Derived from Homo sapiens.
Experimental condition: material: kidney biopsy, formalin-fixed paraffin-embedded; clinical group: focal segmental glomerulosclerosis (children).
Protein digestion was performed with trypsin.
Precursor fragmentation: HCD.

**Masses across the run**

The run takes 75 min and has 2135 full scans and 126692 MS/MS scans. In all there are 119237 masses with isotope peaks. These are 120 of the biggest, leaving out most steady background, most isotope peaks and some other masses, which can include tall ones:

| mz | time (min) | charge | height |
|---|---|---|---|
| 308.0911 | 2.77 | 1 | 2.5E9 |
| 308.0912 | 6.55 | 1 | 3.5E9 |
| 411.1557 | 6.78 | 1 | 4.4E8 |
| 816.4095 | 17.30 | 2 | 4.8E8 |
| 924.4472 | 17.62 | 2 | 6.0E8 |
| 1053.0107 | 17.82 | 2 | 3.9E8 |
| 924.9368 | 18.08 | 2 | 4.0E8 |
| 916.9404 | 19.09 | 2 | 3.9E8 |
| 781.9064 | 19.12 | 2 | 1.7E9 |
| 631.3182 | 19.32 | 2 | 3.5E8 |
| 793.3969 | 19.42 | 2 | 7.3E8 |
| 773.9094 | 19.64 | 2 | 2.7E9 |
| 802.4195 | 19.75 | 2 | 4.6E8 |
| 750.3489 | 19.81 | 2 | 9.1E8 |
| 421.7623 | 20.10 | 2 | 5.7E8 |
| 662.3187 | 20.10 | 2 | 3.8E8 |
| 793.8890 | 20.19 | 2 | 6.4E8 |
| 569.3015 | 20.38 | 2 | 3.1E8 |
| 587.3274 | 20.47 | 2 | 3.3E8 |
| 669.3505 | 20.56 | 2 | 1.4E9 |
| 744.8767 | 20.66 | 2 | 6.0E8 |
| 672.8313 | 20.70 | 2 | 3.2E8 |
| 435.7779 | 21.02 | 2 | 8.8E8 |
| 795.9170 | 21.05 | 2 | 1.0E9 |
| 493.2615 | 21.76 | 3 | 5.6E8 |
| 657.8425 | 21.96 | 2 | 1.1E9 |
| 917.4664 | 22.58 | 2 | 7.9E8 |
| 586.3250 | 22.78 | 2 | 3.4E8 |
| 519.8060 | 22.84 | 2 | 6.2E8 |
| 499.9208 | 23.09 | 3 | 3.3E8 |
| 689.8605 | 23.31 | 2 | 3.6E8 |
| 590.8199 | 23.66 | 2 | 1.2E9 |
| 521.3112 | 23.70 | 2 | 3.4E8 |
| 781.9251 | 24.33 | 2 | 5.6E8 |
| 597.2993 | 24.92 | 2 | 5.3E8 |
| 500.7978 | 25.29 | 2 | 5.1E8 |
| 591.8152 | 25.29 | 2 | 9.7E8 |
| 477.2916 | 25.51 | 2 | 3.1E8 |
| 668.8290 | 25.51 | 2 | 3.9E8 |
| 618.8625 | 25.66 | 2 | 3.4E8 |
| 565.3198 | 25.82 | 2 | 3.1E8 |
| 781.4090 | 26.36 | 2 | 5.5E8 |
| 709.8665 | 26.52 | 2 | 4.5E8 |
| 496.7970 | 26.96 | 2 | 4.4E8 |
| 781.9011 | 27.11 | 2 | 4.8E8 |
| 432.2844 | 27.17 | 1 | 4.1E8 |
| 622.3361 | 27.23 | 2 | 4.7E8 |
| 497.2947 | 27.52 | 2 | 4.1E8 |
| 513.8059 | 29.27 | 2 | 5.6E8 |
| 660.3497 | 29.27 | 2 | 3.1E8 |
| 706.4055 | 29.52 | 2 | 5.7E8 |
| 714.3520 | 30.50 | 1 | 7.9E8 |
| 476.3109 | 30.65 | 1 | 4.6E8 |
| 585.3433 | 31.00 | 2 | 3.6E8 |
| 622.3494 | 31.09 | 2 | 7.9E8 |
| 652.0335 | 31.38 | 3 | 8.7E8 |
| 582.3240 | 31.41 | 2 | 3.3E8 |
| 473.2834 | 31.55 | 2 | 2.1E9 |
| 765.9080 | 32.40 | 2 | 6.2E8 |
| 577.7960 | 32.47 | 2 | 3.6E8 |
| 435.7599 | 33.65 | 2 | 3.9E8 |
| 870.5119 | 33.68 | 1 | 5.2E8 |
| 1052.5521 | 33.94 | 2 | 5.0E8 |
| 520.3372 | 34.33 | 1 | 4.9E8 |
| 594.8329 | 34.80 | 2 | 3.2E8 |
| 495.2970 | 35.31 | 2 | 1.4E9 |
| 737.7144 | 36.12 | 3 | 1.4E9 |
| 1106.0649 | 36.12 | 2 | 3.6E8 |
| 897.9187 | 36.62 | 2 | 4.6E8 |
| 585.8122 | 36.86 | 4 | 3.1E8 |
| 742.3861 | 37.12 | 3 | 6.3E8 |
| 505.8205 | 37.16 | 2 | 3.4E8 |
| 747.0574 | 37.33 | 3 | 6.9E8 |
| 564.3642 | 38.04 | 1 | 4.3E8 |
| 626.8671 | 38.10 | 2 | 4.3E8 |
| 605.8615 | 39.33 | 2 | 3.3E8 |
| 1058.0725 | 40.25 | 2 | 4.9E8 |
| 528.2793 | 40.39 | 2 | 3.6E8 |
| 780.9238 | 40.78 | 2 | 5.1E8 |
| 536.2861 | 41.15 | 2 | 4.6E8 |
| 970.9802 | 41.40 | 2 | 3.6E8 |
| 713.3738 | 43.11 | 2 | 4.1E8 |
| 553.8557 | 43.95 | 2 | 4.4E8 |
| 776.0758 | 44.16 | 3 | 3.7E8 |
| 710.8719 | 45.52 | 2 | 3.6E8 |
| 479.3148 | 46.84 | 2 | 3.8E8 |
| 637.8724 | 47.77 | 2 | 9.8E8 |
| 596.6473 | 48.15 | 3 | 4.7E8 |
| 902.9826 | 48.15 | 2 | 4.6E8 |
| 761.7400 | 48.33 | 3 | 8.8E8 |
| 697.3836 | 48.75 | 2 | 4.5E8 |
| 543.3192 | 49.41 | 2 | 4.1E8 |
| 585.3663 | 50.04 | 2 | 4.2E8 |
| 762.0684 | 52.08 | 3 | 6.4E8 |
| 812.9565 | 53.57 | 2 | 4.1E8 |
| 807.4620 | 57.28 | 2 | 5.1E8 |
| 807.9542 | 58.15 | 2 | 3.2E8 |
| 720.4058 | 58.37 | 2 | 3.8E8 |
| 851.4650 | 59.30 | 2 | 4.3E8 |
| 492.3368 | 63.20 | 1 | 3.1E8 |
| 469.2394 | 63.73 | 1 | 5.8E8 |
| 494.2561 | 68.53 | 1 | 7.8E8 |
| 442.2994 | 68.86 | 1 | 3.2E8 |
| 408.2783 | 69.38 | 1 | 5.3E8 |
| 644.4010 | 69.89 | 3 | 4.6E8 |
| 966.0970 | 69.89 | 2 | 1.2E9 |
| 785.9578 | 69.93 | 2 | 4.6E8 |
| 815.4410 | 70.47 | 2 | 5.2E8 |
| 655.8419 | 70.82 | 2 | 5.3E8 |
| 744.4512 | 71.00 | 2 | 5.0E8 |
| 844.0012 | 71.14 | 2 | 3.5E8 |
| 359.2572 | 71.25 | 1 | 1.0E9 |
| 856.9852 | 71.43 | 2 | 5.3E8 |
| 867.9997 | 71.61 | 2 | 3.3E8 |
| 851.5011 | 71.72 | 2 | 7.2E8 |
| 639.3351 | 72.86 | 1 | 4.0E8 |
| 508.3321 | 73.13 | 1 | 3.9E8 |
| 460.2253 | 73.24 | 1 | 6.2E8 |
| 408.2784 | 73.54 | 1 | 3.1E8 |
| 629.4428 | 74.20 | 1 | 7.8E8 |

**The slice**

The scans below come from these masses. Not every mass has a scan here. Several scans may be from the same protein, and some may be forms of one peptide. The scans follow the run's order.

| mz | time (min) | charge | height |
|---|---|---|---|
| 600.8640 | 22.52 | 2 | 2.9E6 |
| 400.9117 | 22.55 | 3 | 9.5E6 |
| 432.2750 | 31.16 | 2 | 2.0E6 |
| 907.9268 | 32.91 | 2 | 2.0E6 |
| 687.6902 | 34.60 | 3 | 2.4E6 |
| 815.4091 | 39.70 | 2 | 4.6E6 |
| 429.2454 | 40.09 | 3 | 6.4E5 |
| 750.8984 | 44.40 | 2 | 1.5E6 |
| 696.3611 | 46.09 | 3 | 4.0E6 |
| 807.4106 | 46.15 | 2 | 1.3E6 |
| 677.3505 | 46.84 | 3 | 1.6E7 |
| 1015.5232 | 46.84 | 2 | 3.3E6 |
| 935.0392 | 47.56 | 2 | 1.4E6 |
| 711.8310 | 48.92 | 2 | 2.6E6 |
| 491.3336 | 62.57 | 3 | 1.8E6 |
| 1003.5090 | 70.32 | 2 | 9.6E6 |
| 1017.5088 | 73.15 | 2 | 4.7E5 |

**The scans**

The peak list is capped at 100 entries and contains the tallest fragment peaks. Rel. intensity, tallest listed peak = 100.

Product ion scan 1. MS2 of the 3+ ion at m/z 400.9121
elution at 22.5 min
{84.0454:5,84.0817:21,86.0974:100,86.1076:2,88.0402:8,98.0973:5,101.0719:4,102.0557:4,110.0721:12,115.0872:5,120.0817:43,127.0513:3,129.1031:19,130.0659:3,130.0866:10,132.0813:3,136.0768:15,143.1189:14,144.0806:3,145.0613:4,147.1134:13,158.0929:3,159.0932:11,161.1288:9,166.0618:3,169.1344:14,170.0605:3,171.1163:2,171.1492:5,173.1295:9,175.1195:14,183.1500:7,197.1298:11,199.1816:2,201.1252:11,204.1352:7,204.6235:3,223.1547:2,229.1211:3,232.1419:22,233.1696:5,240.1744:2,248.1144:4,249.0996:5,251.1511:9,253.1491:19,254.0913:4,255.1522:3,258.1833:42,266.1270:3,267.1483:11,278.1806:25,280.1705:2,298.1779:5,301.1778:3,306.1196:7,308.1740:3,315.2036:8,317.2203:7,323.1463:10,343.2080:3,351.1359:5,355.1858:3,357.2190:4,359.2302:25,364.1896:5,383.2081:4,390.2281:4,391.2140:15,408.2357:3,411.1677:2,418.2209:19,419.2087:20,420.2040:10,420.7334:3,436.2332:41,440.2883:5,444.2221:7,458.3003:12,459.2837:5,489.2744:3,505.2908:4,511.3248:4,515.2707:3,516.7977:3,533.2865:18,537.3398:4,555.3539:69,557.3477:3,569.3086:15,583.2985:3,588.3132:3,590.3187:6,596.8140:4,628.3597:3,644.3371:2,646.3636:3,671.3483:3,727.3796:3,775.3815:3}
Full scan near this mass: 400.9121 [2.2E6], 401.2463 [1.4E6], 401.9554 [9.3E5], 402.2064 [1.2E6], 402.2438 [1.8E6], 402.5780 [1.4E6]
Possible sequences:
1. LDKVVLPNFR, confident, 98%
From: Membrane-bound transcription factor site-1 protease (MBTPS1, Q14703)
Labelled peaks:
84.0817 → imm K-NH3
86.0974 → imm L/I
88.0402 → imm D
120.0817 → imm F
158.0929 → y1-NH3
175.1195 → y1
201.1252 → a2
229.1211 → b2
267.1483 → y4 2+
278.1806 → b5 2+
357.2190 → b3
418.2209 → y3-H2O
419.2087 → y3-NH3
436.2332 → y3
505.2908 → b9-NH3 2+
533.2865 → y4
537.3398 → b5-H2O
555.3539 → b5
646.3636 → y5

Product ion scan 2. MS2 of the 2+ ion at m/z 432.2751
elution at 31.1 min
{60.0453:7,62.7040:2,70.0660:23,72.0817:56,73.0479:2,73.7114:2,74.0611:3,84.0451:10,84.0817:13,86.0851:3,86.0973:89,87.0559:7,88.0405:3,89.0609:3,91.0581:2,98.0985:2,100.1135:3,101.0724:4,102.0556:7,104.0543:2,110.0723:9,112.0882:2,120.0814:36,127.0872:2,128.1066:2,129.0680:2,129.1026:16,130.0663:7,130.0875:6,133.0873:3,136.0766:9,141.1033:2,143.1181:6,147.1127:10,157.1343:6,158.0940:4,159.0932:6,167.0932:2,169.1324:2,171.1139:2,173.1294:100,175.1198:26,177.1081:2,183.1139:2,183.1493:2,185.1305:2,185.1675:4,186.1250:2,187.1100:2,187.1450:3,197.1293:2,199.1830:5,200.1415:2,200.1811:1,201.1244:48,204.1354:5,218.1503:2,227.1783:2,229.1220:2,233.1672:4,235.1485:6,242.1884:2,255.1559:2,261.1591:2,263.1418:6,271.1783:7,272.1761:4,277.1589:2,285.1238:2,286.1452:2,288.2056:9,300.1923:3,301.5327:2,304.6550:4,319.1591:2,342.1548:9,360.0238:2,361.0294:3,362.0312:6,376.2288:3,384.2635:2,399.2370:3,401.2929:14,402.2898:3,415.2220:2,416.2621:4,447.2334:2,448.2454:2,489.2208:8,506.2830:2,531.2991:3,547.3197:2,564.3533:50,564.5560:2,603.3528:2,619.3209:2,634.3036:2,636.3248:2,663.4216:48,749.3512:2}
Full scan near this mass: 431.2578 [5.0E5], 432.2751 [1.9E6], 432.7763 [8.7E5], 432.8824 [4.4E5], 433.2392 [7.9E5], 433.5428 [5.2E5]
Possible sequences:
1. SLVYIIR, fairly confident, 90%
2. SLVYLIR, doubtful, 10%
I/L variants: identical fragment masses.
From: FRAS1-related extracellular matrix protein 2 (FREM2, Q5SZK8) (or a close relative)
Labelled peaks, assuming the first:
60.0453 → a1
72.0817 → imm V
86.0973 → imm L/I
112.0882 → imm R-NH3
136.0766 → imm Y
158.0940 → y1-NH3
173.1294 → a2
175.1198 → y1
183.1139 → b2-H2O
199.1830 → internal-II-CO
201.1244 → b2
227.1783 → internal-II
263.1418 → internal-VY
271.1783 → y2-NH3
288.2056 → y2
300.1923 → b3
384.2635 → y3-NH3
401.2929 → y3
564.3533 → y4
663.4216 → y5

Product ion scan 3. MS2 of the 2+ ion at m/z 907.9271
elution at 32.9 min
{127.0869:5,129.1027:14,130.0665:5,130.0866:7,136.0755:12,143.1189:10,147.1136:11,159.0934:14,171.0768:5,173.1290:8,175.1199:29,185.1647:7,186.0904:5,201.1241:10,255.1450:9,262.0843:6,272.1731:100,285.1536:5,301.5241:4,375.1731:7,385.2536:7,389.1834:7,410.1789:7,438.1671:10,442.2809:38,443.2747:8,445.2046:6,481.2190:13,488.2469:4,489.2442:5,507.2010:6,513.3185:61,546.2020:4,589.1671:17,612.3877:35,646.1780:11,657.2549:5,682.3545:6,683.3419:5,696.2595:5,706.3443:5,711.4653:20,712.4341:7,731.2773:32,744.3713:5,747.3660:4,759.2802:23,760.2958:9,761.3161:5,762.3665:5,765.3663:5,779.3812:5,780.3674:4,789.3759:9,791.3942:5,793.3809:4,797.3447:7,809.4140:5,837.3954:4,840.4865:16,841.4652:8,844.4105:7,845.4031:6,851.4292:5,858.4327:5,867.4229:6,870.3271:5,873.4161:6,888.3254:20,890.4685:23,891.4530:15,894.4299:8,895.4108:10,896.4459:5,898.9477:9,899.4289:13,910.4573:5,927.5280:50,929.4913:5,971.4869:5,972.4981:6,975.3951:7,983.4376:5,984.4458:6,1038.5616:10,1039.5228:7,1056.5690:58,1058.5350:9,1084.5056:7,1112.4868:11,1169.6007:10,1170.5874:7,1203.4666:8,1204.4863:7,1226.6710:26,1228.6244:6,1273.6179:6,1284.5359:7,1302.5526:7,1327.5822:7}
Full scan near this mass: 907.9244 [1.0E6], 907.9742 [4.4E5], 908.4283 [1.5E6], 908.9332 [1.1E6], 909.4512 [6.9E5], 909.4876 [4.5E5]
Possible sequences:
1. GQDHC[Trioxidation]GIESEVVAGIPR, fairly confident, 85%
2. something else, doubtful, 15%
From: Cathepsin B (CTSB, P07858)
Labelled peaks:
175.1199 → y1
186.0904 → b2
255.1450 → y2-NH3
272.1731 → y2
385.2536 → y3
410.1789 → a4
438.1671 → b4
442.2809 → y4
513.3185 → y5
589.1671 → b5
612.3877 → y6
646.1780 → b6
711.4653 → y7
731.2773 → a7
759.2802 → b7
840.4865 → y8
888.3254 → b8
899.4289 → p-NH3 2+
927.5280 → y9
1038.5616 → y10-H2O
1039.5228 → y10-NH3
1056.5690 → y10
1203.4666 → b11
1226.6710 → y12
1284.5359 → b12-H2O
1302.5526 → b12

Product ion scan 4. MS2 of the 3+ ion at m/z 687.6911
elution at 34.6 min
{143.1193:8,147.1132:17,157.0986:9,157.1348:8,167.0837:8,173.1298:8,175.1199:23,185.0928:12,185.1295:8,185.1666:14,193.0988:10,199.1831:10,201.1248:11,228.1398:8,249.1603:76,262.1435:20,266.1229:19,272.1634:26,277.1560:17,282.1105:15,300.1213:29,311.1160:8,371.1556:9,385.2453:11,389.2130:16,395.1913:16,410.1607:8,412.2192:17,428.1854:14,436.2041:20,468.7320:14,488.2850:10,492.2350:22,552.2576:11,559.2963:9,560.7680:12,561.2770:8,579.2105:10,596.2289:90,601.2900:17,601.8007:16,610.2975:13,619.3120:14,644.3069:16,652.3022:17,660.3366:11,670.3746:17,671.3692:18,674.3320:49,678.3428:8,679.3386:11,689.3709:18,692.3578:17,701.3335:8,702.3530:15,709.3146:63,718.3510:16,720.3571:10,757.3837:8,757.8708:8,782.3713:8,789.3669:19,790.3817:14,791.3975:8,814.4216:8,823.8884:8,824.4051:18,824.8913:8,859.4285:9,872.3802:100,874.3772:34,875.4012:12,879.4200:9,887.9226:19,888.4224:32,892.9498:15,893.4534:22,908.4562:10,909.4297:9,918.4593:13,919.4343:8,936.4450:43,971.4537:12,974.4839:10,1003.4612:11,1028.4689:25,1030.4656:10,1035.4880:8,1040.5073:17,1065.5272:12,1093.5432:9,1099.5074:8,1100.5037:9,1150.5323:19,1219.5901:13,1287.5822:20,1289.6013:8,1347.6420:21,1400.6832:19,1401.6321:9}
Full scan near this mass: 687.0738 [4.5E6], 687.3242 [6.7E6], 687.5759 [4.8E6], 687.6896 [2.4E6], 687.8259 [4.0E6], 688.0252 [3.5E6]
Possible sequences:
1. IYSALILHDDEVTVTEDK, confident, 99%
From: Large ribosomal subunit protein P1 (RPLP1, P05386)
Labelled peaks:
147.1132 → y1
249.1603 → a2
262.1435 → y2
277.1560 → b2
492.2350 → y4
644.3069 → y11 2+
674.3320 → y6-H2O
692.3578 → y6
757.3837 → y13 2+
892.9498 → y16 2+
893.4534 → y16 2+ isotope
974.4839 → y17 2+
1035.4880 → y9
1150.5323 → y10
1287.5822 → y11
1400.6832 → y12

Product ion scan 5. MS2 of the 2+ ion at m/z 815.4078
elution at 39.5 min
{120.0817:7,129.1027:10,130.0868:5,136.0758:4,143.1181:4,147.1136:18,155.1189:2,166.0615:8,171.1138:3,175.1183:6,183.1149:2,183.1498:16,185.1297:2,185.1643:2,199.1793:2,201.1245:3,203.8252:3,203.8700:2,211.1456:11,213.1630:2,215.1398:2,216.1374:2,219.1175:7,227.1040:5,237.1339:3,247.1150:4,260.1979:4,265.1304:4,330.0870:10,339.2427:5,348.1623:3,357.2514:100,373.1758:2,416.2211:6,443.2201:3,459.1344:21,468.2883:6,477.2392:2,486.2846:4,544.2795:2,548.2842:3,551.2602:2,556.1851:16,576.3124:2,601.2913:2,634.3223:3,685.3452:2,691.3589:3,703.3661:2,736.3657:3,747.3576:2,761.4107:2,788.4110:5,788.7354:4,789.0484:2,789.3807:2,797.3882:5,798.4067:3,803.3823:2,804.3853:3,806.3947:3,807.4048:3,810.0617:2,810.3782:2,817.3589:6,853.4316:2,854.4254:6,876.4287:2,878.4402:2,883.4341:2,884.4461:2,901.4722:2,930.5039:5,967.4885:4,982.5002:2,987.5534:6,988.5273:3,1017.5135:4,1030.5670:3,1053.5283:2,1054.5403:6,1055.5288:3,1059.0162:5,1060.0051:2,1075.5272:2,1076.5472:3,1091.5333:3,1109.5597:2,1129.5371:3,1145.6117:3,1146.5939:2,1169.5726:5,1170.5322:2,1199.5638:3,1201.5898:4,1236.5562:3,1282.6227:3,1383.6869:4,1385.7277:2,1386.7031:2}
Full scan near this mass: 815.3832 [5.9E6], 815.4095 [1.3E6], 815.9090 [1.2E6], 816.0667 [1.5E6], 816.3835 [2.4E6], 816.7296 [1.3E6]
Possible sequences:
1. M[Oxidation]VTLDSIYFQPGSR, fairly confident, 90%
From: FRAS1-related extracellular matrix protein 2 (FREM2, Q5SZK8)
Labelled peaks:
120.0817 → imm F
136.0758 → imm Y
175.1183 → y1
183.1149 → b2-CH4SO
219.1175 → a2
247.1150 → b2
348.1623 → b3
416.2211 → y4
544.2795 → y5
691.3589 → y6
806.3947 → p-H2O 2+
854.4254 → y7
967.4885 → y8
1054.5403 → y9
1169.5726 → y10
1282.6227 → y11
1383.6869 → y12

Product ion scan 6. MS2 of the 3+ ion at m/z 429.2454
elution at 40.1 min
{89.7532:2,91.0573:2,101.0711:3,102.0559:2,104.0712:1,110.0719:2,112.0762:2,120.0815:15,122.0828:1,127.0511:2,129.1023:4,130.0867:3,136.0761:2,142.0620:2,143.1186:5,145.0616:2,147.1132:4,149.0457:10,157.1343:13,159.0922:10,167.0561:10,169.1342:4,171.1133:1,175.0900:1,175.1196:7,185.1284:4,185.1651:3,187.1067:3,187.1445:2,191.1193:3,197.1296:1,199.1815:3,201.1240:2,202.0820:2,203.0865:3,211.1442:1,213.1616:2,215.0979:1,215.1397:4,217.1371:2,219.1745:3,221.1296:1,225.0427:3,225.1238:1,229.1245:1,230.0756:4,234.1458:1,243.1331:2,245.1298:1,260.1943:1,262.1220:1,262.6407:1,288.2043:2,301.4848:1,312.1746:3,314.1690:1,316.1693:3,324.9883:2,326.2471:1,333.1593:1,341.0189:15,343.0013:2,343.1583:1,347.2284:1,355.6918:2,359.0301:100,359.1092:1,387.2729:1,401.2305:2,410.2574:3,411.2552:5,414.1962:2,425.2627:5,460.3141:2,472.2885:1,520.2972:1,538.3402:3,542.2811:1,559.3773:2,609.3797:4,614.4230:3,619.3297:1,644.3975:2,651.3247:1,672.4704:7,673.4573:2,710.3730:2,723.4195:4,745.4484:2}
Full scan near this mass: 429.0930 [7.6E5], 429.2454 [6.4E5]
Possible sequences: unknown

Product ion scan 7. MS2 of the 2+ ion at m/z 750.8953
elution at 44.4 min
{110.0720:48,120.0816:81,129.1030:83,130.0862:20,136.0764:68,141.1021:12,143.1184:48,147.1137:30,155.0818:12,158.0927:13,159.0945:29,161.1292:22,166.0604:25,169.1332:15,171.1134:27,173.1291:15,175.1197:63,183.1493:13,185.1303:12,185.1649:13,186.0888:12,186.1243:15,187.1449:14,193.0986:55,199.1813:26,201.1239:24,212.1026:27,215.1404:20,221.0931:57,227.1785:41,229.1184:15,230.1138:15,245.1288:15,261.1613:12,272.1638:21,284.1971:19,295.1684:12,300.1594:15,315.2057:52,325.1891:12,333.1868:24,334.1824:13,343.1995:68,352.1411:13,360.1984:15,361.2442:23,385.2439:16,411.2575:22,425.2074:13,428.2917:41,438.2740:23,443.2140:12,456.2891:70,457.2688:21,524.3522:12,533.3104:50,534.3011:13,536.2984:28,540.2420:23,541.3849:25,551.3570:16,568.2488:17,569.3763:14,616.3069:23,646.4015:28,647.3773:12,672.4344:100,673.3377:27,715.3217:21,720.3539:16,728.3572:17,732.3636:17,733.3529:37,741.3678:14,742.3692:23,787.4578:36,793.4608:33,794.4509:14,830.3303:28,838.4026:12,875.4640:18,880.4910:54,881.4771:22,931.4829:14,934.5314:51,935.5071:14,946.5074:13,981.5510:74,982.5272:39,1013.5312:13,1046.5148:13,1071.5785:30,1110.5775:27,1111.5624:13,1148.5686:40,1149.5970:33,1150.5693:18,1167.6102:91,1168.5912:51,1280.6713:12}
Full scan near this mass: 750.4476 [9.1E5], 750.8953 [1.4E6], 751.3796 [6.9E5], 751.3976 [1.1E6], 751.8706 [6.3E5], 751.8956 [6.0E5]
Possible sequences:
1. GYLGETSFISIGTR, confident, 99%
From: FRAS1-related extracellular matrix protein 2 (FREM2, Q5SZK8)
Labelled peaks:
120.0816 → imm F
136.0764 → imm Y
158.0927 → y1-NH3
175.1197 → y1
193.0986 → a2
221.0931 → b2
272.1638 → internal-IGT
300.1594 → internal-LGE
333.1868 → y3
334.1824 → b3
533.3104 → y5
742.3692 → p-NH3 2+
793.4608 → y7
880.4910 → y8
981.5510 → y9
1110.5775 → y10
1149.5970 → y11-H2O
1150.5693 → b11-H2O
1167.6102 → y11
1168.5912 → b11
1280.6713 → y12

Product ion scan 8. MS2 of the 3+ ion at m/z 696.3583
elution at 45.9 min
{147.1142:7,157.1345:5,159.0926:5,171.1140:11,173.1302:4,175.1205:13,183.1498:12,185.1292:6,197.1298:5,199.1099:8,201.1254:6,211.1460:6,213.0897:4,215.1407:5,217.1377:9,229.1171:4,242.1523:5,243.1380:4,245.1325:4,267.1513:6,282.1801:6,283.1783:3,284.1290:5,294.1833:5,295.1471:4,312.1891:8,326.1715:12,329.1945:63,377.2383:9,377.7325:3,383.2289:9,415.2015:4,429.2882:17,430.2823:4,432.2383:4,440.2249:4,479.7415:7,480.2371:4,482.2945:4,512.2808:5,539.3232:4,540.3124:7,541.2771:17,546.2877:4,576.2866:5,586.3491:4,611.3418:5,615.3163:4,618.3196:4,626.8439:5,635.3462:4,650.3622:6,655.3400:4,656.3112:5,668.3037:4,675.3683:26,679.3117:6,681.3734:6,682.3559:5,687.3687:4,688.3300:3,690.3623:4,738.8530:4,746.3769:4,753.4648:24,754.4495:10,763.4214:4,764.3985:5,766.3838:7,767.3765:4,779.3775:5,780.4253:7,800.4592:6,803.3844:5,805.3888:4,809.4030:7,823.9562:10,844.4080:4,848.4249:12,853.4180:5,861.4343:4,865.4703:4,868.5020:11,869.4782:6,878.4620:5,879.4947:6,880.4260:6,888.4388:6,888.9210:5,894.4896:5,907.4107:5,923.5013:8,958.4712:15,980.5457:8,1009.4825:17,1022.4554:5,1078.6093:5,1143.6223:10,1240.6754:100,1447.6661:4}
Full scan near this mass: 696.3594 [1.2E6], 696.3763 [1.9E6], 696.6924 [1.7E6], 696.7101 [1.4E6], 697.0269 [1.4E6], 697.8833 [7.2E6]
Possible sequences:
1. TPLAVELEVLDGH[Carbamidomethyl]DPDPGR, leaning, 70%
2. something else, doubtful, 30%
From: Acyl-coenzyme A thioesterase 1 (ACOT1, Q86TX2) (or a close relative), if the peptide is right
Labelled peaks:
171.1140 → a2
175.1205 → y1
199.1099 → b2
294.1833 → b3-H2O
312.1891 → b3
329.1945 → y3
383.2289 → b4
482.2945 → b5
541.2771 → y5
611.3418 → b6
656.3112 → y6
690.3623 → p-H2O 3+
738.8530 → y13 2+
803.3844 → y14 2+
844.4080 → y15-NH3 2+
888.4388 → y16 2+
907.4107 → y8
1022.4554 → y9

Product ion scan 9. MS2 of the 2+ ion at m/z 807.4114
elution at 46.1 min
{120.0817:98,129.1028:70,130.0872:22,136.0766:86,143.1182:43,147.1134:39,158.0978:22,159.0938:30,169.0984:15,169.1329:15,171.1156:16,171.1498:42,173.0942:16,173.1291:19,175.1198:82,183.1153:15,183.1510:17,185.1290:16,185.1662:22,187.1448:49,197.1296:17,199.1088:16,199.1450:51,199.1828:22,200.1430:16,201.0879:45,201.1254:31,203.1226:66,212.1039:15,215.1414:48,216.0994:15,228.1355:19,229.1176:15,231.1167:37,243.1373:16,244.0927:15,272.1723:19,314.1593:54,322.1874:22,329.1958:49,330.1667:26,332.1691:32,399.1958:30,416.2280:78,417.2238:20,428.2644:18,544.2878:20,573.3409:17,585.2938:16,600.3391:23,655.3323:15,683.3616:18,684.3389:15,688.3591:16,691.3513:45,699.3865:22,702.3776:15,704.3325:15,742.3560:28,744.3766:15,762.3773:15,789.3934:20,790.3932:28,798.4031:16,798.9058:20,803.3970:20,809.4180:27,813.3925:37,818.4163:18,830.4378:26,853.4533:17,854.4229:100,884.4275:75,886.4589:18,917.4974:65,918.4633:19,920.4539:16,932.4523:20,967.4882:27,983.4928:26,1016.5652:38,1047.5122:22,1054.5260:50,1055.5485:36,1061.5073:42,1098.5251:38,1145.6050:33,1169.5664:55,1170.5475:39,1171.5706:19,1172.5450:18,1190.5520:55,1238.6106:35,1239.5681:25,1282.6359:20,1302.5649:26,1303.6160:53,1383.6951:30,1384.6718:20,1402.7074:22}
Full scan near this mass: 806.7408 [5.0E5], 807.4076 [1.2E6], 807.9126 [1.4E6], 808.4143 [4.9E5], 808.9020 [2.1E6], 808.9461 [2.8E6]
Compared with scan 5, the neutral mass is about 15.99 Da lighter. Recurring here: scan 5's y5, y6, y7, y8, y9, y10, y11 and y12. Moved by the same mass: that scan's b2 to 231.1167, b3 to 332.1691.
Possible sequences:
1. MVTLDSIYFQPGSR, confident, 99%
From: FRAS1-related extracellular matrix protein 2 (FREM2, Q5SZK8)
Labelled peaks:
120.0817 → imm F
136.0766 → imm Y
175.1198 → y1
203.1226 → a2
231.1167 → b2
314.1593 → b3-H2O
330.1667 → internal-TLD
332.1691 → b3
399.1958 → y4-NH3
416.2280 → y4
544.2878 → y5
585.2938 → y10 2+
691.3513 → y6
798.4031 → p-H2O 2+
798.9058 → p-NH3 2+
854.4229 → y7
967.4882 → y8
1054.5260 → y9
1169.5664 → y10
1282.6359 → y11
1383.6951 → y12

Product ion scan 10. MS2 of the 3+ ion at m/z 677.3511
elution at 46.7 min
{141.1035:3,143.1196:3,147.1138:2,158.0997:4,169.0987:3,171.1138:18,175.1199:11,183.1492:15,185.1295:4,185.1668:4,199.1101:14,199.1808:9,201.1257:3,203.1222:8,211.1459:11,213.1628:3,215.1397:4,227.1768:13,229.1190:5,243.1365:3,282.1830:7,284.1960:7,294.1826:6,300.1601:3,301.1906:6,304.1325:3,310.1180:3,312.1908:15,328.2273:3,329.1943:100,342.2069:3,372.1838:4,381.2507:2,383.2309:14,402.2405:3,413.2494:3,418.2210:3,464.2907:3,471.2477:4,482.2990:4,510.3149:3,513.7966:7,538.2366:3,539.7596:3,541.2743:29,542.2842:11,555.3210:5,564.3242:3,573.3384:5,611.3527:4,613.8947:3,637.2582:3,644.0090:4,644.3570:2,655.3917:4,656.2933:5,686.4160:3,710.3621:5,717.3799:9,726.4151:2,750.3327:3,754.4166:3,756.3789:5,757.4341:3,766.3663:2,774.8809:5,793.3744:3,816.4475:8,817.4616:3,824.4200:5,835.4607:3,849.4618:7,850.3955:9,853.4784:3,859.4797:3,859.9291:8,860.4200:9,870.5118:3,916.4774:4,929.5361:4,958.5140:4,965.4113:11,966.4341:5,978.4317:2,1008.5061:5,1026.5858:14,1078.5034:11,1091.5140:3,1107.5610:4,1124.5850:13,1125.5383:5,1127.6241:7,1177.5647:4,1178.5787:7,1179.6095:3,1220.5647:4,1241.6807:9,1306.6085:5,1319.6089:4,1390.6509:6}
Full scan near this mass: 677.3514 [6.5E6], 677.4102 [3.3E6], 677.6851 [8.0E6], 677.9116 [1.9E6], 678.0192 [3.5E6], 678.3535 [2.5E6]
Possible sequences:
1. TPLAVELEVLDGHDPDPGR, confident, 99%
From: Acyl-coenzyme A thioesterase 1 (ACOT1, Q86TX2) (or a close relative)
Labelled peaks:
171.1138 → a2
175.1199 → y1
183.1492 → internal-PL-CO
185.1295 → internal-LA
185.1668 → internal-VL-CO
199.1101 → b2
201.1257 → internal-VE-CO
211.1459 → internal-PL
213.1628 → internal-VL
215.1397 → internal-EL-CO
229.1190 → internal-VE
243.1365 → internal-EL
282.1830 → internal-PLA
284.1960 → a3
294.1826 → b3-H2O
310.1180 → internal-DGH
312.1908 → b3
329.1943 → y3
342.2069 → internal-VEL
381.2507 → internal-PLAV
383.2309 → b4
464.2907 → b5-H2O
471.2477 → internal-VELE
482.2990 → b5
539.7596 → y10 2+
541.2743 → y5
611.3527 → b6
656.2933 → y6
710.3621 → y13 2+
766.3663 → y14-NH3 2+
774.8809 → y14 2+
793.3744 → y7
824.4200 → y15 2+
835.4607 → b8-H2O
850.3955 → y8
853.4784 → b8
859.9291 → y16 2+
916.4774 → y17 2+
965.4113 → y9
1078.5034 → y10
1177.5647 → y11
1306.6085 → y12
Probable co-eluting peptide: ILTPLVSLDTPGK (2+), giving y1 147.1138, b2 227.1768, y3 301.1906, b3 328.2273, y7 717.3799, y8 816.4475, y9 929.5361, y10 1026.5858

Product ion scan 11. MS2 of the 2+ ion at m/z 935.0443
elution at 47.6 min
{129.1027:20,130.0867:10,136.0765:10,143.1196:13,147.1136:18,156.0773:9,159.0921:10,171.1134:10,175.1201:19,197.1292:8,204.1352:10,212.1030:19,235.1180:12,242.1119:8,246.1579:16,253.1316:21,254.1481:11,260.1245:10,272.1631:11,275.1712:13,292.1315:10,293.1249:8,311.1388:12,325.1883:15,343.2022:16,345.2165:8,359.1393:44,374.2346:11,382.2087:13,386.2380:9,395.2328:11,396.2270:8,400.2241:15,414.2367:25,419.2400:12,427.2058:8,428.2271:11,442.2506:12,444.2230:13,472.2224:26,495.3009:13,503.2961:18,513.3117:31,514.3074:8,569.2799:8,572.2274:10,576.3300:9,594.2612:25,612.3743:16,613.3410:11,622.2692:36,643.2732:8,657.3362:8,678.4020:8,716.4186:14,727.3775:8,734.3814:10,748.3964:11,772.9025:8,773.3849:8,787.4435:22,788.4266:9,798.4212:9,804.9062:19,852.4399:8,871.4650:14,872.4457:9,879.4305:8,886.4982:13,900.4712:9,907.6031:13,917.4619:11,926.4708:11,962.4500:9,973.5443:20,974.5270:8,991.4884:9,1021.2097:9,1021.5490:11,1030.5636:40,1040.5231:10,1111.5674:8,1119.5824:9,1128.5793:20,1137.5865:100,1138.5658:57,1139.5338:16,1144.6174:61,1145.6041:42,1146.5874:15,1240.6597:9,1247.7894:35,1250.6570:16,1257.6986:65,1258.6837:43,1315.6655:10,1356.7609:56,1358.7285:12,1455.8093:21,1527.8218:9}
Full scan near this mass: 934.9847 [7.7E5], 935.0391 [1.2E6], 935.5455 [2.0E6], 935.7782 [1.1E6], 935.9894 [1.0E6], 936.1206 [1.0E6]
Possible sequences:
1. GITAAVVINGSVANVGGTLR, confident, 99%
From: Acyl-coenzyme A thioesterase 1 (ACOT1, Q86TX2)
Labelled peaks:
143.1196 → a2
171.1134 → b2
175.1201 → y1
254.1481 → b3-H2O
272.1631 → b3
325.1883 → b4-H2O
343.2022 → b4
396.2270 → b5-H2O
414.2367 → b5
495.3009 → b6-H2O
503.2961 → y5
513.3117 → b6
612.3743 → b7
716.4186 → y7
787.4435 → y8
886.4982 → y9
973.5443 → y10
1030.5636 → y11
1144.6174 → y12
1240.6597 → y13-NH3
1250.6570 → b14-NH3
1257.6986 → y13
1356.7609 → y14
1455.8093 → y15

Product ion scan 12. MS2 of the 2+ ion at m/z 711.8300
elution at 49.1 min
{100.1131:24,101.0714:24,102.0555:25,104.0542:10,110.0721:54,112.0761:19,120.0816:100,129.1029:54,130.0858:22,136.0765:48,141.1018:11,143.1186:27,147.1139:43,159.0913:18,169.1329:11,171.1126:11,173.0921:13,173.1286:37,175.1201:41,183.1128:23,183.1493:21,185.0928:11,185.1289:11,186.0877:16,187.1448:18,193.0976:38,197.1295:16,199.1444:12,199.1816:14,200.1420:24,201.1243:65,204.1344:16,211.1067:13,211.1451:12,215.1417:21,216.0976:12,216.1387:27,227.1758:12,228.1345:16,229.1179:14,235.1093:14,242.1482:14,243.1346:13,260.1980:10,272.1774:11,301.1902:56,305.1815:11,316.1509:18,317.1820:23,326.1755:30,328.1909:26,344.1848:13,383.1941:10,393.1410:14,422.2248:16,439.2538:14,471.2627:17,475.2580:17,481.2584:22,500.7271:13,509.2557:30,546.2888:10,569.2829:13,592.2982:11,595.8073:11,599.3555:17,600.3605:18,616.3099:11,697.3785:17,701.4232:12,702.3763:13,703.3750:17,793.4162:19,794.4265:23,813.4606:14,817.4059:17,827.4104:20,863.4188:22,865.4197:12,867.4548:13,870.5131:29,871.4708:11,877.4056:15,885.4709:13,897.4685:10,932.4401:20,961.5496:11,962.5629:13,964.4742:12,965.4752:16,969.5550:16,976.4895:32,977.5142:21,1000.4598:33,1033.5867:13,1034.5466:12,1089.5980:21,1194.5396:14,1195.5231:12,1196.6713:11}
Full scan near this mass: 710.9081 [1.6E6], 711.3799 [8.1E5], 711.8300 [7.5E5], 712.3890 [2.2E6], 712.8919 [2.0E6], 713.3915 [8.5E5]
Possible sequences:
1. EVDFDTFFTSSK, confident, 99%
From: FRAS1-related extracellular matrix protein 2 (FREM2, Q5SZK8)
Labelled peaks:
102.0555 → a1
120.0816 → imm F
129.1029 → y1-H2O
130.0858 → y1-NH3
147.1139 → y1
201.1243 → a2
211.1067 → b2-H2O
229.1179 → b2
316.1509 → a3
422.2248 → y4
569.2829 → y5
817.4059 → y7
932.4401 → y8
1194.5396 → y10

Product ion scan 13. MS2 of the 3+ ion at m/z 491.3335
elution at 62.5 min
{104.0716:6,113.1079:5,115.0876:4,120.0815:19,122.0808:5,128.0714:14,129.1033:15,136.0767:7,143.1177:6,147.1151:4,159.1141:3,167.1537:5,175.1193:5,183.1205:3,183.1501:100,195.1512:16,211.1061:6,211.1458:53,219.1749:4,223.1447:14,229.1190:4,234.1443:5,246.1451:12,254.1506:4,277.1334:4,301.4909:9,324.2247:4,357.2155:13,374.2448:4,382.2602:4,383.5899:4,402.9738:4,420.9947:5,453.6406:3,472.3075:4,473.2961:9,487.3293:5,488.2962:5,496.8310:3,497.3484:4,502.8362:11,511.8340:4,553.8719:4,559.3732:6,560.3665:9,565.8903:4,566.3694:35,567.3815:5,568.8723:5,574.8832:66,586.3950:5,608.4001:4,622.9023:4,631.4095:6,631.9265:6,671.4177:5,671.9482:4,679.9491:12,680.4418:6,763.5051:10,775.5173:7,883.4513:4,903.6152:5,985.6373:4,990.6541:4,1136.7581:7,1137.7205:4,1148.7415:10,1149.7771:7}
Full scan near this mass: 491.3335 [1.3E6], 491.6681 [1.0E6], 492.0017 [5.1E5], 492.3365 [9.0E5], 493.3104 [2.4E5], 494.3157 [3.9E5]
Possible sequences:
1. LPIKVKIIPTPPR, leaning, 70%
2. something else, doubtful, 30%
From: Membrane-bound transcription factor site-1 protease (MBTPS1, Q14703), if the peptide is right
Labelled peaks:
175.1193 → y1
183.1501 → a2
211.1458 → b2
324.2247 → b3
383.5899 → y10 3+
566.3694 → y10-NH3 2+
574.8832 → y10 2+
622.9023 → y11-NH3 2+
631.4095 → y11 2+
679.9491 → y12 2+
1148.7415 → y10

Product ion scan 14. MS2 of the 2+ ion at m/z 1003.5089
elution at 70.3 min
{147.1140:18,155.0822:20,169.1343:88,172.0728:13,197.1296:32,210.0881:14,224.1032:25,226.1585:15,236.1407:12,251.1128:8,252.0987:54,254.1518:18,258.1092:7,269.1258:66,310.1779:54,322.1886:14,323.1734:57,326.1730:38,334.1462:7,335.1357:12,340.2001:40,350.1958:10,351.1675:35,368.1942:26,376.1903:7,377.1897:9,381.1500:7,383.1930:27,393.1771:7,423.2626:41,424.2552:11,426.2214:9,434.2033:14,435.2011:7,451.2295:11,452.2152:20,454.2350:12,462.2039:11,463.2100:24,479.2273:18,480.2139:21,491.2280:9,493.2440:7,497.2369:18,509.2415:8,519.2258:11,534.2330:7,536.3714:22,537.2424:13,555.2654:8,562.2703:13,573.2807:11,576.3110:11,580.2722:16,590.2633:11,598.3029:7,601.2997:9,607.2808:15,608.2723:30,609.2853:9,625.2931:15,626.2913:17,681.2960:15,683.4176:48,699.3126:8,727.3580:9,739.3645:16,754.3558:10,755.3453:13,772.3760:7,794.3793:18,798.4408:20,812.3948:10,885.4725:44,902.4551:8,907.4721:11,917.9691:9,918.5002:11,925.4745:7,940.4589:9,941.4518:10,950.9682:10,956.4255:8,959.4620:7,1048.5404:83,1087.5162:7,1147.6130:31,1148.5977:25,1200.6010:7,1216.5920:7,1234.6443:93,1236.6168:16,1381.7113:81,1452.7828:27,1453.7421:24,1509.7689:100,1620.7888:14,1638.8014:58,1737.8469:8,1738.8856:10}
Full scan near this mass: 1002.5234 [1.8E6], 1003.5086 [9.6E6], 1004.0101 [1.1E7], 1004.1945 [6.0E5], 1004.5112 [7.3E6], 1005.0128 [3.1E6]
Possible sequences:
1. NGPVEGAFSVYSDFLLYK, confident, 99%
From: Cathepsin B (CTSB, P07858)
Labelled peaks:
147.1140 → y1
155.0822 → internal-GP
169.1343 → internal-PV-CO
172.0728 → b2
197.1296 → internal-PV
251.1128 → b3-H2O
252.0987 → b3-NH3
254.1518 → internal-GPV
258.1092 → internal-EGA
269.1258 → b3
310.1779 → y2
326.1730 → internal-PVE
340.2001 → a4
351.1675 → b4-NH3
368.1942 → b4
376.1903 → internal-DFL
383.1930 → internal-GPVE
423.2626 → y3
454.2350 → internal-PVEGA
479.2273 → b5-H2O
480.2139 → b5-NH3
497.2369 → b5
601.2997 → internal-PVEGAF
607.2808 → b7-H2O
608.2723 → b7-NH3
625.2931 → b7
683.4176 → y5
754.3558 → b8-H2O
755.3453 → b8-NH3
772.3760 → b8
798.4408 → y6
885.4725 → y7
917.9691 → y16 2+
940.4589 → b10-H2O
941.4518 → b10-NH3
1048.5404 → y8
1147.6130 → y9
1234.6443 → y10
1381.7113 → y11
1509.7689 → y13
1620.7888 → y14-H2O
1638.8014 → y14

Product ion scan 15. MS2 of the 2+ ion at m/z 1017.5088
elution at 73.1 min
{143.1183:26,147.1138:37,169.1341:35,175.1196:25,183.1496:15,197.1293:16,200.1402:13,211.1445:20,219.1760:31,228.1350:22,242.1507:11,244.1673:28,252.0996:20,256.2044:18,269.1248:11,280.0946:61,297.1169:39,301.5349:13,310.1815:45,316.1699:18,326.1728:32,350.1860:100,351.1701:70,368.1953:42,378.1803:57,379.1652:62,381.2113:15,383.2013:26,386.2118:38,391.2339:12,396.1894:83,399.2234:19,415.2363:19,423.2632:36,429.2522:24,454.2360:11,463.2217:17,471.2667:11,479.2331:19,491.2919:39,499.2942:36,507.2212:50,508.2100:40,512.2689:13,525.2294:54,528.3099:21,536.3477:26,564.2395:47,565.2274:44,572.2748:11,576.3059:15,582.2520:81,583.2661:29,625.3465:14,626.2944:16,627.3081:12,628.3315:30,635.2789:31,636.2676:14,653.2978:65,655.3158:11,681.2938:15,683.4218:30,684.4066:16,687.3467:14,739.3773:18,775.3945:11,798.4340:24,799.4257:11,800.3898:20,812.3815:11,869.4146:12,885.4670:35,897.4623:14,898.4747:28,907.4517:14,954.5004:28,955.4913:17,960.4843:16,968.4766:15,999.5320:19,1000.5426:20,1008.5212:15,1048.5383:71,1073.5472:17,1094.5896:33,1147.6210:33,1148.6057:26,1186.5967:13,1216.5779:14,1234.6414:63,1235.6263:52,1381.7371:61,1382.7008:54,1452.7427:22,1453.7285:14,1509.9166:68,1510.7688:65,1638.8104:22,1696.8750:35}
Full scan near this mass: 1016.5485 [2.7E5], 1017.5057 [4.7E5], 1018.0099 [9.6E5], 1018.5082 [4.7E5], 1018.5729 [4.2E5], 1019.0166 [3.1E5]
Possible sequences:
1. [Formyl]-NGPVEGAFSVYSDFLLYK, doubtful, 35%
2. something else, leaning, 65%
From: Cathepsin B (CTSB, P07858), if the peptide is right
Labelled peaks:
147.1138 → y1
269.1248 → a3
280.0946 → b3-NH3
297.1169 → b3
310.1815 → y2
326.1728 → internal-PVE
368.1953 → a4
378.1803 → b4-H2O
379.1652 → b4-NH3
396.1894 → b4
423.2632 → y3
463.2217 → internal-SDFL
507.2212 → b5-H2O
508.2100 → b5-NH3
525.2294 → b5
536.3477 → y4
564.2395 → b6-H2O
565.2274 → b6-NH3
582.2520 → b6
635.2789 → b7-H2O
636.2676 → b7-NH3
653.2978 → b7
683.4218 → y5
798.4340 → y6
885.4670 → y7
1048.5383 → y8
1147.6210 → y9
1234.6414 → y10
1452.7427 → y12
1638.8104 → y14

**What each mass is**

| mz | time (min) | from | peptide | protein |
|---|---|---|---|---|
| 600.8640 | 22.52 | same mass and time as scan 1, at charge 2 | LDKVVLPNFR | MBTPS1 |
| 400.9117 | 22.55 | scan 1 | LDKVVLPNFR | MBTPS1 |
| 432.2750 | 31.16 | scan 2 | SLVYIIR | FREM2 (or a close relative) |
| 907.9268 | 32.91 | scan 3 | GQDHC[Trioxidation]GIESEVVAGIPR | CTSB |
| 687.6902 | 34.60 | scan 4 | IYSALILHDDEVTVTEDK | RPLP1 |
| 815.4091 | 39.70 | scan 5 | M[Oxidation]VTLDSIYFQPGSR | FREM2 |
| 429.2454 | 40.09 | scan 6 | unknown | - |
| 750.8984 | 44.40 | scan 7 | GYLGETSFISIGTR | FREM2 |
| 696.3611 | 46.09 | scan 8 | TPLAVELEVLDGH[Carbamidomethyl]DPDPGR (uncertain) | ACOT1 (or a close relative), if the peptide is right |
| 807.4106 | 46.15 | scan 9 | MVTLDSIYFQPGSR | FREM2 |
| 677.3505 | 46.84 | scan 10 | TPLAVELEVLDGHDPDPGR | ACOT1 (or a close relative) |
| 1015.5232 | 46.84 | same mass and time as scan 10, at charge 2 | TPLAVELEVLDGHDPDPGR | ACOT1 (or a close relative) |
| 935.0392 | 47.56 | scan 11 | GITAAVVINGSVANVGGTLR | ACOT1 |
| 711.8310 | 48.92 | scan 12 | EVDFDTFFTSSK | FREM2 |
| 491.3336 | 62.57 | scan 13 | LPIKVKIIPTPPR (uncertain) | MBTPS1, if the peptide is right |
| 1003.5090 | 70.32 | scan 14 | NGPVEGAFSVYSDFLLYK | CTSB |
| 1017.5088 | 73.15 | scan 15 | [Formyl]-NGPVEGAFSVYSDFLLYK (only a guess) | CTSB, if the peptide is right |

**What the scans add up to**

- Scans 2, 5, 7, 9 and 12: 4 peptides of FRAS1-related extracellular matrix protein 2 (FREM2, Q5SZK8). These scans cover residues 1338-1344, 1795-1808 and 2452-2477 of its 3169 residues. 1 of the peptides could also come from a close relative.
- Scans 3 and 14: 2 peptides of Cathepsin B (CTSB, P07858). These scans cover residues 246-263 and 315-331 of its 339 residues. Scan 15 may belong here too.
- Scans 10 and 11: 2 peptides of Acyl-coenzyme A thioesterase 1 (ACOT1, Q86TX2). These scans cover residues 100-118 and 247-266 of its 421 residues. 1 of the peptides could also come from a close relative. Scan 8 may belong here too.